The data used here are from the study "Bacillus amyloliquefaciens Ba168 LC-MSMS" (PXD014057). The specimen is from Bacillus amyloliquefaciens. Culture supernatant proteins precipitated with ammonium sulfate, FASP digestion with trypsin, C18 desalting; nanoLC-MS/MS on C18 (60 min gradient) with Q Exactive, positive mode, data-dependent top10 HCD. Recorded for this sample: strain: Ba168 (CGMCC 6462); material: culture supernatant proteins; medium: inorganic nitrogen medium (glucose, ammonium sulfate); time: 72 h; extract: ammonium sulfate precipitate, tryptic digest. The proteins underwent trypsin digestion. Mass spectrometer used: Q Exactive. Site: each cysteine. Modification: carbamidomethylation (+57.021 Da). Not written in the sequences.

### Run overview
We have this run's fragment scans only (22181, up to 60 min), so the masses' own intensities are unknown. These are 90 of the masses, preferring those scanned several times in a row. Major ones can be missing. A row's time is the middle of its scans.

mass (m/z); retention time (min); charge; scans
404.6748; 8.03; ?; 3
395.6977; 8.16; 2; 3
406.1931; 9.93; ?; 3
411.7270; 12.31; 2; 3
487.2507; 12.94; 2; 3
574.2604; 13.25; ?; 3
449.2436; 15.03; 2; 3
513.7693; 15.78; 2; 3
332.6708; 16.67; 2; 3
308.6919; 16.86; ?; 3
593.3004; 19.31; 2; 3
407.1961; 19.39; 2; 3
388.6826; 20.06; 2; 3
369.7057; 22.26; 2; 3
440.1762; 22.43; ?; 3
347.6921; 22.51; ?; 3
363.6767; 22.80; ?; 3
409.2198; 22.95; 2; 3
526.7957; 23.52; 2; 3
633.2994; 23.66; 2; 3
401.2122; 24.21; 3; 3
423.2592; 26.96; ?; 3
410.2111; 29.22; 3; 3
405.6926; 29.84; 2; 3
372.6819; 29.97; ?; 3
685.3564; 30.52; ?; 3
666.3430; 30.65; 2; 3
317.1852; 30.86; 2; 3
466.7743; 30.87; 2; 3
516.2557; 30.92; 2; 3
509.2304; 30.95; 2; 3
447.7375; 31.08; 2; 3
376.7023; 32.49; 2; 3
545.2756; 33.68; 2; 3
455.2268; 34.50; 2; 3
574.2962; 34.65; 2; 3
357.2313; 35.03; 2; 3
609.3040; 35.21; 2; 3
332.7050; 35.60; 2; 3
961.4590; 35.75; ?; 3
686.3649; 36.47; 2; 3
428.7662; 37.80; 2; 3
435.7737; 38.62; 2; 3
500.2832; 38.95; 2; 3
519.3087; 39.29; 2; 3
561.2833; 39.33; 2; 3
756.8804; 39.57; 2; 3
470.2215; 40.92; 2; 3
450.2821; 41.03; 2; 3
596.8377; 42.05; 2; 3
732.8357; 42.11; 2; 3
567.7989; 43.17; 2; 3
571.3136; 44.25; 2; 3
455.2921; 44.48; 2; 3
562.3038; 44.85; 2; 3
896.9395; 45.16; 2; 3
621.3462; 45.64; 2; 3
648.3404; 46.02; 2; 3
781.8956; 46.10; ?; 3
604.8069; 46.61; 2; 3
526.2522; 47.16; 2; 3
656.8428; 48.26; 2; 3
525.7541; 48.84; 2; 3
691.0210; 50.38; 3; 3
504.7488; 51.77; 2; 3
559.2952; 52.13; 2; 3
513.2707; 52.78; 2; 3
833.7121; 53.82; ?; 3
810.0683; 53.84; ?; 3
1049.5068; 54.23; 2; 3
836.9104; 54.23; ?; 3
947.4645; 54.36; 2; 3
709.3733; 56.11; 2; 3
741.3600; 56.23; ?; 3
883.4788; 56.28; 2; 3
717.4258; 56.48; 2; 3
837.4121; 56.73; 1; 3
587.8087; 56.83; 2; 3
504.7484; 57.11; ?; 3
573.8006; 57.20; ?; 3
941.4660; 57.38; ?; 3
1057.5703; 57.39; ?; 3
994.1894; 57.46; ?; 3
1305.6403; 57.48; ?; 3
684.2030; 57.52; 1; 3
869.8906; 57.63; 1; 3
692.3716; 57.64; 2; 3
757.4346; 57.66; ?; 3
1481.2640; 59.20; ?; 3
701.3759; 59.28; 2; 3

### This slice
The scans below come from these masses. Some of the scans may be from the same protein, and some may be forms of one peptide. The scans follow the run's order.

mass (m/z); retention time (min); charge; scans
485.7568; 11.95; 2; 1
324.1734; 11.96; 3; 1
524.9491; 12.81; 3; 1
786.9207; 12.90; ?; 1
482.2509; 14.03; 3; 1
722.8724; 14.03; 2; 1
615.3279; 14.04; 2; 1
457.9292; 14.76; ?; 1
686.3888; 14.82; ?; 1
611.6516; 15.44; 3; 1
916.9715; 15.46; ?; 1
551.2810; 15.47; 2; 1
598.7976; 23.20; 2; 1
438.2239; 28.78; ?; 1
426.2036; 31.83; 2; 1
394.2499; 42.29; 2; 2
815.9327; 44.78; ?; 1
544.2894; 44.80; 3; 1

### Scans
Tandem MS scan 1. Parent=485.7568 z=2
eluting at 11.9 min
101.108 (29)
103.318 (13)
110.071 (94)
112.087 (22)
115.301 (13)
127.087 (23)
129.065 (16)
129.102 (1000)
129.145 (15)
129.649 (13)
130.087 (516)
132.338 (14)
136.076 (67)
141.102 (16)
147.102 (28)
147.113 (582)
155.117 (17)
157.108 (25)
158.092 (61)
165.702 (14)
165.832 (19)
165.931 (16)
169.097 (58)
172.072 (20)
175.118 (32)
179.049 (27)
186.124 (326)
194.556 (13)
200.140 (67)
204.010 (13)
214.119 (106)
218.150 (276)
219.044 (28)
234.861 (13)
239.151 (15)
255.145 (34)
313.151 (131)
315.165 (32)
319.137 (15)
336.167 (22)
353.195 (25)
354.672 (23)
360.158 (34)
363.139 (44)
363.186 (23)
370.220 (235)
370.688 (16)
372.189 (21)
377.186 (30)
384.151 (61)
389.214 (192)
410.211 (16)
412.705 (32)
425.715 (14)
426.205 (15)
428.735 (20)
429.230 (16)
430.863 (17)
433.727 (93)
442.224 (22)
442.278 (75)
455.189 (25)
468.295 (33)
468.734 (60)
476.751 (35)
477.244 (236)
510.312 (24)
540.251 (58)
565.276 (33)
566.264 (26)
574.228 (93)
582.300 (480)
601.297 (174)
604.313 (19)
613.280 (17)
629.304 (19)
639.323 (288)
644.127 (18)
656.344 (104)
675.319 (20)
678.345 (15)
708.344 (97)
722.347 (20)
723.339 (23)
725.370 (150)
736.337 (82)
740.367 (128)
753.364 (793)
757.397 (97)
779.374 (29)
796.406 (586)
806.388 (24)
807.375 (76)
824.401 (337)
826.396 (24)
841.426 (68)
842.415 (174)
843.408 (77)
Interpreted peaks:
ion	m/z
y1	147.113
y2	218.150
y4	389.214
y6	601.297
y7	757.397
y8²⁺	428.735
b2	214.119
b3	370.220
b5	582.300
b6	639.323
b7	753.364
b7²⁺	377.186
b8	824.401
b8²⁺	412.705
y1-H2O	129.102
y1-NH3	130.087
y2-H2O	200.140
y3-NH3	315.165
y4-NH3	372.189
y7-NH3	740.367
y7-NH3²⁺	370.688
b3-NH3	353.195
b5-NH3	565.276
b7-NH3	736.337
b8-H2O	806.388
b8-NH3	807.375
a2	186.124
a7	725.370
a8	796.406
parent-H2O²⁺	476.751
parent-NH3²⁺	477.244
internal-GN	172.072
internal-PDGN	384.151
internal-PDGNA	455.189
imm K	101.108
imm R-NH3	112.087
Leading candidate: NVRPDGNAK (99%)
From: Translation initiation factor IF-2 (infB, A0AAP4DIS5)

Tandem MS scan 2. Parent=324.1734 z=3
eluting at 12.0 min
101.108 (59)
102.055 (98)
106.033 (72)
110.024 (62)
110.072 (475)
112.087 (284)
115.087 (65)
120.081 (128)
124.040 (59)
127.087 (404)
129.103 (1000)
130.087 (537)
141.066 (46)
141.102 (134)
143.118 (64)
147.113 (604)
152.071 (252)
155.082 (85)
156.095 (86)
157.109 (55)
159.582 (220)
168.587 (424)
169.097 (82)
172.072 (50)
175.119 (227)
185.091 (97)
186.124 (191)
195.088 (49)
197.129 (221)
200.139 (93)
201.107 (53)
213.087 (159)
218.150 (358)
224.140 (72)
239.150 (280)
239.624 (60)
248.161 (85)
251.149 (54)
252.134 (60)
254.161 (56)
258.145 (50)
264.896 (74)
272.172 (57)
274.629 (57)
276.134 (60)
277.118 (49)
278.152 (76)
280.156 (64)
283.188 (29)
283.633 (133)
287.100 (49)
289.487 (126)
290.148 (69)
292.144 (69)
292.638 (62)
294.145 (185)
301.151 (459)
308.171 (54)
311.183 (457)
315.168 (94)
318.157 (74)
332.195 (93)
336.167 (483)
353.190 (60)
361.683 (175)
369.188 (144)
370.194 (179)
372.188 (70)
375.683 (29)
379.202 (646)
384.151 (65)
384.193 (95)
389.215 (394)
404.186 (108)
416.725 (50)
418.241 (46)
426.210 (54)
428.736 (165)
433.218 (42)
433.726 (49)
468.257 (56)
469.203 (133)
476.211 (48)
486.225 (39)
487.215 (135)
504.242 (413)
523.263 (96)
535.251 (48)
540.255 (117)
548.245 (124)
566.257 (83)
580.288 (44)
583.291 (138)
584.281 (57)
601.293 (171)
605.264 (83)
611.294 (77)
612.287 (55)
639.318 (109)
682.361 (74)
The same neutral mass as scan 1, in a different charge state and at about the same time. Shared peaks include scan 1's b6, y1, y2, y4, y6 and y8²⁺.
Interpreted peaks:
ion	m/z
y1	147.113
y2	218.150
y3	332.195
y4	389.215
y5	504.242
y6	601.293
y6²⁺	301.151
y7²⁺	379.202
y8²⁺	428.736
b6	639.318
y1-H2O	129.103
y1-NH3	130.087
y2-H2O	200.139
y3-NH3	315.168
y4-NH3	372.188
y5-NH3	487.215
y6-H2O²⁺	292.144
y6-NH3²⁺	292.638
y7-H2O²⁺	370.194
b3-NH3	353.190
a2	186.124
internal-DGN	287.100
internal-RPD	369.188
internal-PDGN	384.151
internal-RPDG	426.210
internal-VRPD	468.257
imm K	101.108
imm R-NH3	112.087
Leading candidate: NVRPDGNAK (99%)
From: Translation initiation factor IF-2 (infB, A0AAP4DIS5)

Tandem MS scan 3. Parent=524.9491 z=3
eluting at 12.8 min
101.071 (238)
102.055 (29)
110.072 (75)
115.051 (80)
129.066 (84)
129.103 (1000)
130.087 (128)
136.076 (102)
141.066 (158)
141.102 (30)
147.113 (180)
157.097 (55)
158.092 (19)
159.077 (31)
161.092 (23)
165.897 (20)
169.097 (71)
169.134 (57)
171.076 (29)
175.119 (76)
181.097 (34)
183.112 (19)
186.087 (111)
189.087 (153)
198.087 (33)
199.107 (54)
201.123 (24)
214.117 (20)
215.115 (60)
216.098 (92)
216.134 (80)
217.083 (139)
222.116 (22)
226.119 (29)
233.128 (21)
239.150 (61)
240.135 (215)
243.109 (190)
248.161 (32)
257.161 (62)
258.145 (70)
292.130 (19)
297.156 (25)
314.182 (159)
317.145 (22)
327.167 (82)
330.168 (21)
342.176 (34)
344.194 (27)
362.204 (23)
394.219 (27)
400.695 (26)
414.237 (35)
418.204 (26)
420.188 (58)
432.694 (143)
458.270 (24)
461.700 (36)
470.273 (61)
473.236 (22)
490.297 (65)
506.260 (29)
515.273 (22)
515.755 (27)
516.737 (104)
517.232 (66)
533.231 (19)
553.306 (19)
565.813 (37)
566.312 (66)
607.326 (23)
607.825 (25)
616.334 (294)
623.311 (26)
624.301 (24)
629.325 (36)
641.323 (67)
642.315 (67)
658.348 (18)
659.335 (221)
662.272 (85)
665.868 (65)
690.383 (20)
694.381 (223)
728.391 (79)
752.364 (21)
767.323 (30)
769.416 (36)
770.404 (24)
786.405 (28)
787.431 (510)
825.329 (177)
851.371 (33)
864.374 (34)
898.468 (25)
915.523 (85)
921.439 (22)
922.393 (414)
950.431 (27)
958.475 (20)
Interpreted peaks: no assignments
Leading candidate: none found

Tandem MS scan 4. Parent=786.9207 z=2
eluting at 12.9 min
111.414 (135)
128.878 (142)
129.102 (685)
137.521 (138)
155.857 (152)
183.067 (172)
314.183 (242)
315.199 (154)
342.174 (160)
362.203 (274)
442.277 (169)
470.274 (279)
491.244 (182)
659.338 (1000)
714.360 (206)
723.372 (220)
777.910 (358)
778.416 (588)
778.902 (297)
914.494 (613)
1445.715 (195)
Interpreted peaks:
ion	m/z
y3	362.203
y4	491.244
y6	659.338
b4	314.183
b6	470.274
b10	914.494
y1-H2O	129.102
y15-NH3²⁺	714.360
a6	442.277
parent-H2O²⁺	777.910
parent-NH3²⁺	778.416
Leading candidate: KGGAGVTSQKPAETNK (90%)
From: Translation initiation factor IF-2 (infB, A0AAP4DIS5)

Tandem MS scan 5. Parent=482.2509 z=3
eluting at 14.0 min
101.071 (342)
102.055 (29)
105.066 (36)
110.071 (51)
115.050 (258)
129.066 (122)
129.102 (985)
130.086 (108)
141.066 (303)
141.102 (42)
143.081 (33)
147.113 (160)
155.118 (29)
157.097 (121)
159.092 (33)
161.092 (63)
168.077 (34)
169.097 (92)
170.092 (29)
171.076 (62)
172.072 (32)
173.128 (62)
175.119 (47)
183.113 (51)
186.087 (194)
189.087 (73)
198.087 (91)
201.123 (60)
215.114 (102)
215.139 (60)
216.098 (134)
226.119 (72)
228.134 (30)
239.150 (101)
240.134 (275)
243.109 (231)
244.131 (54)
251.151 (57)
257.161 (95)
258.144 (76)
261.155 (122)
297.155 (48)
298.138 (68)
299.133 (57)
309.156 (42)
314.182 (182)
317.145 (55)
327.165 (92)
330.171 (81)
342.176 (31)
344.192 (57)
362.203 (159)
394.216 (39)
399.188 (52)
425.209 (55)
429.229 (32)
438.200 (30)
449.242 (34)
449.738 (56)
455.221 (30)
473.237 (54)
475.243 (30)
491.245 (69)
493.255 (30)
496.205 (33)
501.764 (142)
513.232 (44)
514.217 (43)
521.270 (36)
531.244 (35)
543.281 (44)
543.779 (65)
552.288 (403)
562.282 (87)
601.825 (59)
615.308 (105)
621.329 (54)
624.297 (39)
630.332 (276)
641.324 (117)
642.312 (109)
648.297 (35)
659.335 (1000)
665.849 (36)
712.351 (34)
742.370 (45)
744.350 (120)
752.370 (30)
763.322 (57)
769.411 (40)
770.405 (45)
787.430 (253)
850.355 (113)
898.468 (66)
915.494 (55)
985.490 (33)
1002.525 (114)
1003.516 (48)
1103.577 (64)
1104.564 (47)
Relative to scan 4, the neutral mass is about 128.10 Da lighter. Recurring here: that scan's y3, y4 and y6. Shifted by that mass: that scan's b4 to 186.087 (b3 here), b6 to 342.176 (b5 here).
Interpreted peaks:
ion	m/z
y1	147.113
y2	261.155
y3	362.203
y4	491.245
y5	562.282
y6	659.335
y6²⁺	330.171
y7	787.430
y7²⁺	394.216
y8	915.494
y9	1002.525
y9²⁺	501.764
y10	1103.577
y10²⁺	552.288
y11²⁺	601.825
y12²⁺	630.332
y13²⁺	665.849
b2	115.050
b3	186.087
b4	243.109
b5	342.176
y1-H2O	129.102
y1-NH3	130.086
y2-NH3	244.131
y3-H2O	344.192
y4-H2O	473.237
y6-H2O	641.324
y6-NH3	642.312
y7-NH3	770.405
y8-NH3	898.468
y8-H2O²⁺	449.242
y8-NH3²⁺	449.738
y9-NH3	985.490
y9-NH3²⁺	493.255
y10-H2O²⁺	543.281
y10-NH3²⁺	543.779
y12-H2O²⁺	621.329
b3-H2O	168.077
b6-H2O	425.209
a4	215.114
a5	314.182
internal-GA	129.066
internal-PA-CO	141.102
internal-GV	157.097
internal-TS-CO	161.092
internal-PA	169.097
internal-TS-H2O	171.076
internal-VT-CO	173.128
internal-VT-H2O	183.113
internal-TS	189.087
internal-SQ-H2O	198.087
internal-VT	201.123
internal-SQ	216.098
internal-AGV	228.134
internal-GVT-H2O	240.134
internal-QK	257.161
internal-GVT	258.144
internal-PAE	298.138
internal-TSQ-H2O	299.133
internal-TSQ	317.145
internal-PAET	399.188
internal-PAETN	513.232
imm Q	101.071
imm E	102.055
Leading candidate: GGAGVTSQKPAETNK (99%)
From: Translation initiation factor IF-2 (infB, A0AAP4DIS5)

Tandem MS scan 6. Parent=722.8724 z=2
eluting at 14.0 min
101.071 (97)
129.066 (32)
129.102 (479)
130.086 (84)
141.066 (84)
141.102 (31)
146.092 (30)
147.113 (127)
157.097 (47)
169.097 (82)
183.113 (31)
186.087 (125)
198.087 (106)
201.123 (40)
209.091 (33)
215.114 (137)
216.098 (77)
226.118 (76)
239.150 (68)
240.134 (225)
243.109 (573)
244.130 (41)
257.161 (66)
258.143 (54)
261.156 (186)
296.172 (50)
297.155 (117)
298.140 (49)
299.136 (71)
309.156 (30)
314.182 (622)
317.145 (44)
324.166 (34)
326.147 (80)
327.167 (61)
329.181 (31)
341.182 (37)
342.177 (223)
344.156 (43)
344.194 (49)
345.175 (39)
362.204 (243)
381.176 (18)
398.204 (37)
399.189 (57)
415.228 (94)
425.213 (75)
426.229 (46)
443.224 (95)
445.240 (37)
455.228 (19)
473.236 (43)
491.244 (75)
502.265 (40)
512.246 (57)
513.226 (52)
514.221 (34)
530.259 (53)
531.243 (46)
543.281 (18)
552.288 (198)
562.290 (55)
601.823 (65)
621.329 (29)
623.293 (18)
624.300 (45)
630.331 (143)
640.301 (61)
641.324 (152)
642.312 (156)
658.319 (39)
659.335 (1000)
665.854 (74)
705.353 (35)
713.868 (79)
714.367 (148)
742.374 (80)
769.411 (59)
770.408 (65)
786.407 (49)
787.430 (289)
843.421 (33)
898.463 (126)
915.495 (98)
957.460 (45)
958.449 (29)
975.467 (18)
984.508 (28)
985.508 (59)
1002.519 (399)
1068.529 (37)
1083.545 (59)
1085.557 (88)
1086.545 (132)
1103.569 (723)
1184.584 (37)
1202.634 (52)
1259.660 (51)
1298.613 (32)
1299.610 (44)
Same neutral mass as scan 5, in a different charge state and at about the same time. Shared peaks include scan 5's y7, y8, y9, y10, y10²⁺, y11²⁺, y12²⁺ and y13²⁺.
Interpreted peaks:
ion	m/z
y1	147.113
y2	261.156
y3	362.204
y4	491.244
y5	562.290
y6	659.335
y7	787.430
y8	915.495
y9	1002.519
y10	1103.569
y10²⁺	552.288
y11	1202.634
y11²⁺	601.823
y12	1259.660
y12²⁺	630.331
y13²⁺	665.854
b3	186.087
b4	243.109
b5	342.177
b6	443.224
b7	530.259
b8	658.319
b9	786.407
b12	1083.545
b13	1184.584
y1-H2O	129.102
y1-NH3	130.086
y2-NH3	244.130
y3-H2O	344.194
y3-NH3	345.175
y4-H2O	473.236
y6-H2O	641.324
y6-NH3	642.312
y7-H2O	769.411
y7-NH3	770.408
y8-NH3	898.463
y9-H2O	984.508
y10-H2O	1085.557
y10-NH3	1086.545
y10-H2O²⁺	543.281
y12-H2O²⁺	621.329
b5-H2O	324.166
b6-H2O	425.213
b7-H2O	512.246
b8-H2O	640.301
a4	215.114
a5	314.182
a6	415.228
a7	502.265
parent-H2O²⁺	713.868
parent-NH3²⁺	714.367
internal-GA	129.066
internal-PA-CO	141.102
internal-GV	157.097
internal-PA	169.097
internal-VT-H2O	183.113
internal-SQ-H2O	198.087
internal-VT	201.123
internal-SQ	216.098
internal-GVT-H2O	240.134
internal-QK	257.161
internal-GVT	258.143
internal-PAE	298.140
internal-TSQ-H2O	299.136
internal-TSQ	317.145
internal-AGVT	329.181
internal-PAET	399.189
internal-TSQK	445.240
internal-PAETN	513.226
imm Q	101.071
Leading candidate: GGAGVTSQKPAETNK (99%)
From: Translation initiation factor IF-2 (infB, A0AAP4DIS5)

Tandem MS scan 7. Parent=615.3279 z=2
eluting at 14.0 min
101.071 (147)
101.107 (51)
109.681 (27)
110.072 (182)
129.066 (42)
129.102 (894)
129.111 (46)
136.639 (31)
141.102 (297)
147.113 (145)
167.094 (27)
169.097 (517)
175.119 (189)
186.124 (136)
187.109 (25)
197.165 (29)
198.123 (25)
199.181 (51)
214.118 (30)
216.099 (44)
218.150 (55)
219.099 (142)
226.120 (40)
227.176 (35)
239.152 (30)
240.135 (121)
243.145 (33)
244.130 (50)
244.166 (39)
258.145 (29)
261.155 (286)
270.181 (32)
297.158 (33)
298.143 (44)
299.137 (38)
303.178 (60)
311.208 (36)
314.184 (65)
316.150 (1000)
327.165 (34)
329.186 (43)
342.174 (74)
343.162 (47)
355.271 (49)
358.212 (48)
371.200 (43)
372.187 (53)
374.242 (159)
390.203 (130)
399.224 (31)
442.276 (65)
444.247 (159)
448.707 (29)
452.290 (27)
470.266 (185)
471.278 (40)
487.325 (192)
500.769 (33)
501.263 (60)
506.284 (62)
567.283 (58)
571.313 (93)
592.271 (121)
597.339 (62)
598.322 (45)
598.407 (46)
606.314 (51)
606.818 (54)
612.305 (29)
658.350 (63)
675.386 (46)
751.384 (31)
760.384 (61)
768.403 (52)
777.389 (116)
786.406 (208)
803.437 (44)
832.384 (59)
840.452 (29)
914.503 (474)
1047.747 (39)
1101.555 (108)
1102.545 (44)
Against scan 4, the neutral mass is about 343.19 Da lighter. Recurring here: that scan's b4, b6 and b10. Shifted by that mass: scan 4's y6 to 316.150 (y3 here).
Interpreted peaks:
ion	m/z
y2	219.099
y3	316.150
y4	444.247
y7	760.384
y12	1101.555
b2	186.124
b3	243.145
b4	314.184
b5	371.200
b6	470.266
b7	571.313
b8	658.350
b9	786.406
b10	914.503
b11²⁺	506.284
y3-H2O	298.143
y7-NH3²⁺	372.187
b2-NH3	169.097
b3-NH3	226.120
b4-NH3	297.158
b9-H2O	768.403
a1	101.107
a6	442.276
parent-H2O²⁺	606.314
parent-NH3²⁺	606.818
internal-GA	129.066
internal-SQ	216.099
internal-GVT-H2O	240.135
internal-GVT	258.145
imm Q	101.071
Leading candidate: KGGAGVTSQKPAE (99%)
From: Translation initiation factor IF-2 (infB, A0AAP4DIS5)

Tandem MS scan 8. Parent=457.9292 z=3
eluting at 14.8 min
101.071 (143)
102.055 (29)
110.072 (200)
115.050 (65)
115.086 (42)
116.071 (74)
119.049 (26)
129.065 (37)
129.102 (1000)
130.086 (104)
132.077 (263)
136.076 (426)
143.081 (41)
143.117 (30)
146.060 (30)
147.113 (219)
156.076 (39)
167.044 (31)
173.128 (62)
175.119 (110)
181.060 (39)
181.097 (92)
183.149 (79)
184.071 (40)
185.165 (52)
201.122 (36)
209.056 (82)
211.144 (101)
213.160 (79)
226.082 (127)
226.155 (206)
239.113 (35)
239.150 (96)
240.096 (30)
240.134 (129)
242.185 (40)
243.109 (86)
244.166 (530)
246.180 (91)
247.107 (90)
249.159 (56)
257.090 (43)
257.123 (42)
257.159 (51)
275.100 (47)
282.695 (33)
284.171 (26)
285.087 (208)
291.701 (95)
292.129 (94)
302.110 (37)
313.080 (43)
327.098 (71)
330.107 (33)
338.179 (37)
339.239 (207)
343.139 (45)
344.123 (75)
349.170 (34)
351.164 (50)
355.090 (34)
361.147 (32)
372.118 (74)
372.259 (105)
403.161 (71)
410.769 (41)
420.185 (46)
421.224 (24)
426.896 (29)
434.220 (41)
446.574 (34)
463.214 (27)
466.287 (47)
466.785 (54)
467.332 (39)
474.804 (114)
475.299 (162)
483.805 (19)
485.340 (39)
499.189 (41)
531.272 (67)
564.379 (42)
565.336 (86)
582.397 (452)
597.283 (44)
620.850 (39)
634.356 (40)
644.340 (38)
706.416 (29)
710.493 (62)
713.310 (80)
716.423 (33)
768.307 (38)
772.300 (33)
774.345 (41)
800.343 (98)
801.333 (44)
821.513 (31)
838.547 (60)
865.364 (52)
Interpreted peaks:
ion	m/z
y1	147.113
y2	244.166
y3	372.259
y4	485.340
y5	582.397
y5²⁺	291.701
y6	710.493
y7	838.547
y8²⁺	483.805
y9²⁺	565.336
b2	243.109
y1-H2O	129.102
y1-NH3	130.086
y2-H2O	226.155
y4-H2O	467.332
y7-NH3	821.513
y8-NH3²⁺	475.299
y10-NH3²⁺	620.850
b2-NH3	226.082
internal-KPL	339.239
internal-QYQ	420.185
imm Q	101.071
imm Y	136.076
Leading candidate: NQYQQKPLKPK (99%)
From: Translation initiation factor IF-2 (infB, A0AAP4DIS5)

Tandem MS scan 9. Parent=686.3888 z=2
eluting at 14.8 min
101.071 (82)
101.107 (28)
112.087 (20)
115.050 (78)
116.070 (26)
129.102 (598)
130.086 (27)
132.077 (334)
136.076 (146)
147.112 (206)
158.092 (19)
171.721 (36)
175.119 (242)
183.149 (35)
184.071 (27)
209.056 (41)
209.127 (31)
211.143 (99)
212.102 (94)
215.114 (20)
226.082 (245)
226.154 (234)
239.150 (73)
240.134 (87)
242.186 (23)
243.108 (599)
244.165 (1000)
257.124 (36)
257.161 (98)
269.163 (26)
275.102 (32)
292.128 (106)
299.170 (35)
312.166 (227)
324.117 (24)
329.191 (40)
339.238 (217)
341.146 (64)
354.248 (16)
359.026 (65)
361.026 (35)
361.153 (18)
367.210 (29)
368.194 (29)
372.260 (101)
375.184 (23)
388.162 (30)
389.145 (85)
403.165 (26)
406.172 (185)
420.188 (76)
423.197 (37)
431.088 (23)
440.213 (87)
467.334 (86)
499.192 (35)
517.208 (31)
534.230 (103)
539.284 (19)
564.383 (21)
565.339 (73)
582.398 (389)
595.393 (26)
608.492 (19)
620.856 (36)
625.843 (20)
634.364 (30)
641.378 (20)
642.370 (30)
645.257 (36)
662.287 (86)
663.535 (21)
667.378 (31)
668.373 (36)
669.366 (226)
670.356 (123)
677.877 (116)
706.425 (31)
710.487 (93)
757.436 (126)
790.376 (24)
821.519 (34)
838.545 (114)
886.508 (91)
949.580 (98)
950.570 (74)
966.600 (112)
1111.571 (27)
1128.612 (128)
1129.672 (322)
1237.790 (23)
Same neutral mass as scan 8, in a different charge state and at about the same time. Shared peaks include scan 8's b2, y1, y2, y3, y5, y6, y7 and y9²⁺.
Interpreted peaks:
ion	m/z
y1	147.112
y2	244.165
y3	372.260
y5	582.398
y6	710.487
y7	838.545
y8	966.600
y9	1129.672
y9²⁺	565.339
b2	243.108
b3	406.172
b4	534.230
b5	662.287
b6	790.376
b9	1128.612
y1-H2O	129.102
y1-NH3	130.086
y2-H2O	226.154
y3-H2O	354.248
y4-H2O	467.334
y7-NH3	821.519
y8-NH3	949.580
y10-NH3²⁺	620.856
b2-NH3	226.082
b3-H2O	388.162
b3-NH3	389.145
b4-NH3	517.208
b5-NH3	645.257
a2	215.114
parent-NH3²⁺	677.877
internal-PL-CO	183.149
internal-PL	211.143
internal-LK	242.186
internal-QQ	257.124
internal-QK	257.161
internal-QY	292.128
internal-KPL	339.238
internal-QYQ	420.188
imm Q	101.071
imm K	101.107
imm Y	136.076
Leading candidate: NQYQQKPLKPK (99%)
From: Translation initiation factor IF-2 (infB, A0AAP4DIS5)

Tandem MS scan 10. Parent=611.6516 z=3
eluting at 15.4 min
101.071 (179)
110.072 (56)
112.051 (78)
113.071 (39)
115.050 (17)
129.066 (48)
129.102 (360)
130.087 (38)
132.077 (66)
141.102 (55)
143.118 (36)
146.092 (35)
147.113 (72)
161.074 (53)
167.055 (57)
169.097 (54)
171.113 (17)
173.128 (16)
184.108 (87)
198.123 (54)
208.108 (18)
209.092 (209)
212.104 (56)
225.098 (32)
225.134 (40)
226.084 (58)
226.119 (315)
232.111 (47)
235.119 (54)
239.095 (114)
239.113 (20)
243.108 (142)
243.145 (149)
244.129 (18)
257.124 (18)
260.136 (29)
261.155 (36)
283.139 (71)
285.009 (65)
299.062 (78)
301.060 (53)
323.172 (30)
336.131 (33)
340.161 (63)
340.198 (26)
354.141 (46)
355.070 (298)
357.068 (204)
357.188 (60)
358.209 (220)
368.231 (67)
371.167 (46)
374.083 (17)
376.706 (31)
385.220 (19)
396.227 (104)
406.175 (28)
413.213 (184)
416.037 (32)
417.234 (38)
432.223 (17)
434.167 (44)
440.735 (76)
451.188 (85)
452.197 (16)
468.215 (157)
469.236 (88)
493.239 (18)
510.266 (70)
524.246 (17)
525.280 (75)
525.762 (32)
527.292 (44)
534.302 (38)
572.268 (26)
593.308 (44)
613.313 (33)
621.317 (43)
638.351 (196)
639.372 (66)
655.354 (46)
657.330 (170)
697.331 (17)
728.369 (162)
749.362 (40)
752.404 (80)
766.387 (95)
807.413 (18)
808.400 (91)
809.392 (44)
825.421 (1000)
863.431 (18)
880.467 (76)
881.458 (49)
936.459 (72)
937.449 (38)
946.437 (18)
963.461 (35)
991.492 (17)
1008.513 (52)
Interpreted peaks:
ion	m/z
y1	147.113
y2	261.155
y3	358.209
y6	657.330
y7	728.369
y8	825.421
y8²⁺	413.213
b2	243.145
b3	340.198
b5	525.280
b7	752.404
b7²⁺	376.706
b8	880.467
b8²⁺	440.735
b9	1008.513
y1-H2O	129.102
y1-NH3	130.087
y2-NH3	244.129
y4-NH3	469.236
y8-NH3	808.400
y9-NH3	936.459
b2-H2O	225.134
b2-NH3	226.119
b2-H2O²⁺	113.071
b3-NH3	323.172
b8-NH3	863.431
b8-NH3²⁺	432.223
b9-NH3	991.492
internal-AG	129.066
internal-PA-CO	141.102
internal-GI-CO	143.118
internal-PA	169.097
internal-GI	171.113
internal-PN-CO	184.108
internal-PN	212.104
internal-NQ	243.108
internal-QQ	257.124
internal-PQG	283.139
internal-NQP	340.161
internal-NQQ	371.167
internal-PQGI	396.227
internal-PQGIN	510.266
imm Q	101.071
Leading candidate: NKPQGINQQPAGNQPNK (99%)
From: Translation initiation factor IF-2 (infB, A0AAP4DIS5)

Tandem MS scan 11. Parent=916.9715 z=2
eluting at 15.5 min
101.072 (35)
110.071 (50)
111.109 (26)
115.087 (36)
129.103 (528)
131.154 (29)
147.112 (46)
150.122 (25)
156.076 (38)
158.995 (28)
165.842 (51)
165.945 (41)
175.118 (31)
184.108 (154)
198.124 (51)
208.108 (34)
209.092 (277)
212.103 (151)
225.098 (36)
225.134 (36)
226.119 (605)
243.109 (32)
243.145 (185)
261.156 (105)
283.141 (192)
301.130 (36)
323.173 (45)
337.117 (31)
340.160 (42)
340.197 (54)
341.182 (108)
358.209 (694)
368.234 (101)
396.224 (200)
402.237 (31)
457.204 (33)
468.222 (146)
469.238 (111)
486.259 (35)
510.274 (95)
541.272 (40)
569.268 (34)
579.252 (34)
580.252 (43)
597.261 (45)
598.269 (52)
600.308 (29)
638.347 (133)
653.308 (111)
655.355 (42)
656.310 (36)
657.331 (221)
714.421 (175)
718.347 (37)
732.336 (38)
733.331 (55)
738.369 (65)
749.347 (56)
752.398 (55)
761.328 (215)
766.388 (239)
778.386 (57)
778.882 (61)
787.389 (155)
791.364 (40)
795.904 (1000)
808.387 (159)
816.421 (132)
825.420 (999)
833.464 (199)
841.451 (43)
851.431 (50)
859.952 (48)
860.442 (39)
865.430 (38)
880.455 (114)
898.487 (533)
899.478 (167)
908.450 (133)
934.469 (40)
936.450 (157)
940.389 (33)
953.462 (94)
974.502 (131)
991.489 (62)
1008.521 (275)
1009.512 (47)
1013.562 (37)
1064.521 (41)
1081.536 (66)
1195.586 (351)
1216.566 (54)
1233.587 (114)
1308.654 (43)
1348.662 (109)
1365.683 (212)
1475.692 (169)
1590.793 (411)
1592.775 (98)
The same neutral mass as scan 10, at another charge and at about the same time. Recurring here: scan 10's b7, b8, b9, y1, y2, y3, y6 and y8.
Interpreted peaks:
ion	m/z
y1	147.112
y2	261.156
y3	358.209
y4	486.259
y5	600.308
y6	657.331
y8	825.420
y10	1081.536
y10²⁺	541.272
y11	1195.586
y12	1308.654
y13	1365.683
y15	1590.793
y15²⁺	795.904
y16²⁺	859.952
b2	243.145
b3	340.197
b7	752.398
b8	880.455
b9	1008.521
b14²⁺	738.369
y1-H2O	129.103
y3-NH3	341.182
y4-NH3	469.238
y8-NH3	808.387
y9-NH3	936.450
y10-NH3	1064.521
y13-NH3	1348.662
y15-NH3²⁺	787.389
y16-NH3²⁺	851.431
b2-H2O	225.134
b2-NH3	226.119
b3-NH3	323.173
b9-NH3	991.489
b15-NH3²⁺	778.386
parent-NH3²⁺	908.450
internal-PN-CO	184.108
internal-PN	212.103
internal-NQ	243.109
internal-PQG	283.141
internal-NQP	340.160
internal-PQGI	396.224
internal-NQQP	468.222
imm Q	101.072
b15-NH3²⁺ 13C	778.882
Leading candidate: NKPQGINQQPAGNQPNK (99%)
From: Translation initiation factor IF-2 (infB, A0AAP4DIS5)

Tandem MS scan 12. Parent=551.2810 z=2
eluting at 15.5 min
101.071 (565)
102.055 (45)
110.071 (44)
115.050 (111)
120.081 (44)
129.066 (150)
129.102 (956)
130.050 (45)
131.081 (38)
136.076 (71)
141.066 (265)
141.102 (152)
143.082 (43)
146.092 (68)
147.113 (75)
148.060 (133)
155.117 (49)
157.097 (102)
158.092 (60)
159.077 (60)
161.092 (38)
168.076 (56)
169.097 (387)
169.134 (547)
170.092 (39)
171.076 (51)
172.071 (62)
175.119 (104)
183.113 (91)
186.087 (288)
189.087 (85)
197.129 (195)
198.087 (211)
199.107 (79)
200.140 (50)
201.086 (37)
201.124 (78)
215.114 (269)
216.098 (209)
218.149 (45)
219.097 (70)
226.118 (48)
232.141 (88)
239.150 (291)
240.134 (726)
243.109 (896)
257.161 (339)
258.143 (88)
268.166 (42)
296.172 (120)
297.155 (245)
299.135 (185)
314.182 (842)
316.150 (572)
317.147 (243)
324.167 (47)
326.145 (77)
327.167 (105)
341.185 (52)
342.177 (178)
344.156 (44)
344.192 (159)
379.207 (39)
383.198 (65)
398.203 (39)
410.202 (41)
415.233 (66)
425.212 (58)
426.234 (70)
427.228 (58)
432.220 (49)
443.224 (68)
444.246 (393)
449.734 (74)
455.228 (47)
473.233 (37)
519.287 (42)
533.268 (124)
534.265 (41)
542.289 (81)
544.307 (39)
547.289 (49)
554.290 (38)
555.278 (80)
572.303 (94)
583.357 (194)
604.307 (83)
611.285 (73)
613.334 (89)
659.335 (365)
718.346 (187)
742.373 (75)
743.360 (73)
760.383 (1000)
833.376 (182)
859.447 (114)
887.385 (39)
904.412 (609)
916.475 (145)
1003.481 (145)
Compared with scan 7, this peptide measures about 128.09 Da lighter. Shared peaks include scan 7's y2, y3, y4 and y7. Moved by the same mass: scan 7's b3 to 115.050 (b2 here), b4 to 186.087 (b3 here), b5 to 243.109 (b4 here), b6 to 342.177 (b5 here), b7 to 443.224 (b6 here).
Interpreted peaks:
ion	m/z
y1	148.060
y2	219.097
y3	316.150
y4	444.246
y5	572.303
y6	659.335
y7	760.383
y8	859.447
y9	916.475
b2	115.050
b3	186.087
b4	243.109
b5	342.177
b6	443.224
y1-H2O	130.050
y2-H2O	201.086
y4-H2O	426.234
y5-H2O	554.290
y5-NH3	555.278
y7-H2O	742.373
y7-NH3	743.360
y9-H2O²⁺	449.734
b3-H2O	168.076
b5-H2O	324.167
b6-H2O	425.212
a3	158.092
a4	215.114
a5	314.182
a6	415.233
internal-GVT-H2O	240.134
internal-GVT	258.143
internal-TSQ-H2O	299.135
internal-TSQ	317.147
internal-SQK	344.192
imm Q	101.071
imm E	102.055
Leading candidate: GGAGVTSQKPAE (99%)
From: Translation initiation factor IF-2 (infB, A0AAP4DIS5)

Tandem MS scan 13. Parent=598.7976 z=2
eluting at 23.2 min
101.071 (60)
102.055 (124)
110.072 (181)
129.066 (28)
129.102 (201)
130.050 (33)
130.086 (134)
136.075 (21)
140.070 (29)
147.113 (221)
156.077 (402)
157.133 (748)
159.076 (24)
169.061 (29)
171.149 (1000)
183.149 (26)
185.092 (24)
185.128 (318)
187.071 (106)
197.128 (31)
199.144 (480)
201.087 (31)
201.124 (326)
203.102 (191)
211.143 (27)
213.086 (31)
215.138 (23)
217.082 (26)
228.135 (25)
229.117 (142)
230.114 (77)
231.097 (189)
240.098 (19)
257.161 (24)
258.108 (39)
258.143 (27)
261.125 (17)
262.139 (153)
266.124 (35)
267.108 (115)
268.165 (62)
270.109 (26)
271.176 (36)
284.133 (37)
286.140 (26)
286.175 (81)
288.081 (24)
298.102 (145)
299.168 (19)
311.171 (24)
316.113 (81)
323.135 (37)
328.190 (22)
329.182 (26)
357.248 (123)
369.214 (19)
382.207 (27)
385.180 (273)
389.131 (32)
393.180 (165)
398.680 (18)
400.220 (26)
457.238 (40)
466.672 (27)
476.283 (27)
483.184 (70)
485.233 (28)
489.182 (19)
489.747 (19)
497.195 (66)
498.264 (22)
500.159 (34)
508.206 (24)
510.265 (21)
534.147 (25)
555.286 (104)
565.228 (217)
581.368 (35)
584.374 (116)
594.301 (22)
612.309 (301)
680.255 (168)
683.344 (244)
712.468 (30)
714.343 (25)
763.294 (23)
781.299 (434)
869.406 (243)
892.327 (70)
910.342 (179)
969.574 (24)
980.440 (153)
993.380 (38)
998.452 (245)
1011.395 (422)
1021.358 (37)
Interpreted peaks:
ion	m/z
y1	156.077
y2	284.133
y3	385.180
y4	498.264
y5	555.286
y6	612.309
y7	683.344
y9	869.406
y10	998.452
b2	199.144
b3	328.190
y2-H2O	266.124
y2-NH3	267.108
y6-H2O	594.301
y10-H2O	980.440
a2	171.149
internal-GGI	228.135
internal-GEA-H2O	240.098
internal-GEA	258.108
internal-VEG	286.140
internal-EGE-H2O	298.102
internal-AGGI	299.168
internal-EGE	316.113
internal-GGIT	329.182
internal-GITQ	400.220
imm Q	101.071
imm E	102.055
imm H	110.072
Leading candidate: VVEGEAGGITQH (99%)
From: Translation initiation factor IF-2 (infB, A0AAP4DIS5)

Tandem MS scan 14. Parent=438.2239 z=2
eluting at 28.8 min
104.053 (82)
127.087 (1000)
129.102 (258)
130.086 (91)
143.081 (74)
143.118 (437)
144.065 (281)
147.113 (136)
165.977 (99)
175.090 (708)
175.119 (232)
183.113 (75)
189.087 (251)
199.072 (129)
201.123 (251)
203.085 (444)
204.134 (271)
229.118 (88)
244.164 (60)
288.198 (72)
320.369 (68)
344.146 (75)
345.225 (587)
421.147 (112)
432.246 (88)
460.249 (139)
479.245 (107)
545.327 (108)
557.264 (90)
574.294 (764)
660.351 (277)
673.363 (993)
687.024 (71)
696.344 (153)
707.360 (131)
Interpreted peaks:
ion	m/z
y1	175.119
y3	345.225
y4	460.249
y5	574.294
y6	673.363
b2	203.085
y5-NH3	557.264
a2	175.090
internal-DL-CO	201.123
internal-DL	229.118
imm M	104.053
Leading candidate: AMVNDLGR (99%)
From: Translation initiation factor IF-2 (infB, A0AAP4DIS5)

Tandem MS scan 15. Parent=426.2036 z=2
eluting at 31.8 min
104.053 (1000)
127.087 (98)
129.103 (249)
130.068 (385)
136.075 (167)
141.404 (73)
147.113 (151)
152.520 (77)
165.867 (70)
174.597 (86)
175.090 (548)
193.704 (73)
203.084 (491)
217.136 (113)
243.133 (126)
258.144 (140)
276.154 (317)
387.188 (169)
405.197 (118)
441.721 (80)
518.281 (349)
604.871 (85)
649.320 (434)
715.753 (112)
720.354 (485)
Interpreted peaks:
ion	m/z
y1	147.113
y2	276.154
y3	405.197
y4	518.281
y5	649.320
y6	720.354
b2	203.084
y1-H2O	129.103
y2-H2O	258.144
y3-H2O	387.188
a2	175.090
internal-LE	243.133
imm M	104.053
Leading candidate: MAMLEEK (99%)
From: Translation initiation factor IF-2 (infB, A0AAP4DIS5)

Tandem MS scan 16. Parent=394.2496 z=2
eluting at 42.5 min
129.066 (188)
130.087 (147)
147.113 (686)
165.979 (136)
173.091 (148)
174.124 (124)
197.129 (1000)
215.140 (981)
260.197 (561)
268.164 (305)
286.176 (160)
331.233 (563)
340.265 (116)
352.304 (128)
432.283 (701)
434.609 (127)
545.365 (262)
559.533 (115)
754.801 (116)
Interpreted peaks:
ion	m/z
y1	147.113
y2	260.197
y3	331.233
y4	432.283
y5	545.365
y1-NH3	130.087
a2	215.140
internal-TA	173.091
internal-LTA-H2O	268.164
internal-LTA	286.176
Leading candidate: EILTALK (99%)
From: Translation initiation factor IF-2 (infB, A0AAP4DIS5)

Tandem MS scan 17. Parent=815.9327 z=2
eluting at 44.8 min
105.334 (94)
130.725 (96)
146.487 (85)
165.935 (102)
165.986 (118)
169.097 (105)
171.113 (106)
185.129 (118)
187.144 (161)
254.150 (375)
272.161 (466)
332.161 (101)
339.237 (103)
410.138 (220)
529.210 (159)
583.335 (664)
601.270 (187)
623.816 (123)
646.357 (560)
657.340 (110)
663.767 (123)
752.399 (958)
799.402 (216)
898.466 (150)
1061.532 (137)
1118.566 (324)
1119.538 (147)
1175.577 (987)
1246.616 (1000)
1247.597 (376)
Interpreted peaks:
ion	m/z
y5	583.335
y7	799.402
y8	898.466
y9	1061.532
y10	1118.566
y11	1175.577
y12	1246.616
y12²⁺	623.816
b2	171.113
b3	272.161
b3-H2O	254.150
internal-IA	185.129
Leading candidate: IGTIAGGYVTDGHITR (99%)
From: Translation initiation factor IF-2 (infB, A0AAP4DIS5)

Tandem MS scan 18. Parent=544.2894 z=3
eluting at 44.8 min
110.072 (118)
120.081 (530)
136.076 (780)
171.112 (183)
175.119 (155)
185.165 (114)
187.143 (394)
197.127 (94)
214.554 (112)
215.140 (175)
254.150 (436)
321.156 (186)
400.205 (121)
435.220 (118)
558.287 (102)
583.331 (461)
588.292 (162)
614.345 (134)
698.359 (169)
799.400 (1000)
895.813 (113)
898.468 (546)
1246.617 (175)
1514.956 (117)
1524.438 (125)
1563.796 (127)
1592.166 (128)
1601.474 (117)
The same neutral mass as scan 17, at another charge and at about the same time. Shared peaks include scan 17's b2, y5, y7, y8 and y12.
Interpreted peaks:
ion	m/z
y1	175.119
y5	583.331
y6	698.359
y7	799.400
y7²⁺	400.205
y8	898.468
y11²⁺	588.292
y12	1246.617
b2	171.112
b3-H2O	254.150
internal-TI-CO	187.143
internal-TI-H2O	197.127
internal-TI	215.140
imm H	110.072
imm Y	136.076
Leading candidate: IGTIAGGYVTDGHITR (99%)
From: Translation initiation factor IF-2 (infB, A0AAP4DIS5)

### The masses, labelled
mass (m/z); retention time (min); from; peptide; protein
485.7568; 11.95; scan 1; NVRPDGNAK; infB
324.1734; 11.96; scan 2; NVRPDGNAK; infB
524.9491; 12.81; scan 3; unknown; -
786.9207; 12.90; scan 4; KGGAGVTSQKPAETNK; infB
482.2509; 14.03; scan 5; GGAGVTSQKPAETNK; infB
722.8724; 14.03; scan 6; GGAGVTSQKPAETNK; infB
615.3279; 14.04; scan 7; KGGAGVTSQKPAE; infB
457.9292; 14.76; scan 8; NQYQQKPLKPK; infB
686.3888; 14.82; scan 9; NQYQQKPLKPK; infB
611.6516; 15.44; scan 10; NKPQGINQQPAGNQPNK; infB
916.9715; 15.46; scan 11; NKPQGINQQPAGNQPNK; infB
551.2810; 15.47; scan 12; GGAGVTSQKPAE; infB
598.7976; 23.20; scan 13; VVEGEAGGITQH; infB
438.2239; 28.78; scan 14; AMVNDLGR; infB
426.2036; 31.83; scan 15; MAMLEEK; infB
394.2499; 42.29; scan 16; EILTALK; infB
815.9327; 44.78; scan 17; IGTIAGGYVTDGHITR; infB
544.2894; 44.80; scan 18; IGTIAGGYVTDGHITR; infB

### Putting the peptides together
- Scans 1, 2, 4, 5, 6, 7, 8, 9, 10, 11, 12, 13, 14, 15, 16, 17 and 18: 12 peptides of Translation initiation factor IF-2 (infB, A0AAP4DIS5). These scans cover residues 19-25, 35-41, 52-84, 119-129, 243-254, 435-442, 574-582 and 636-651 of its 715 residues.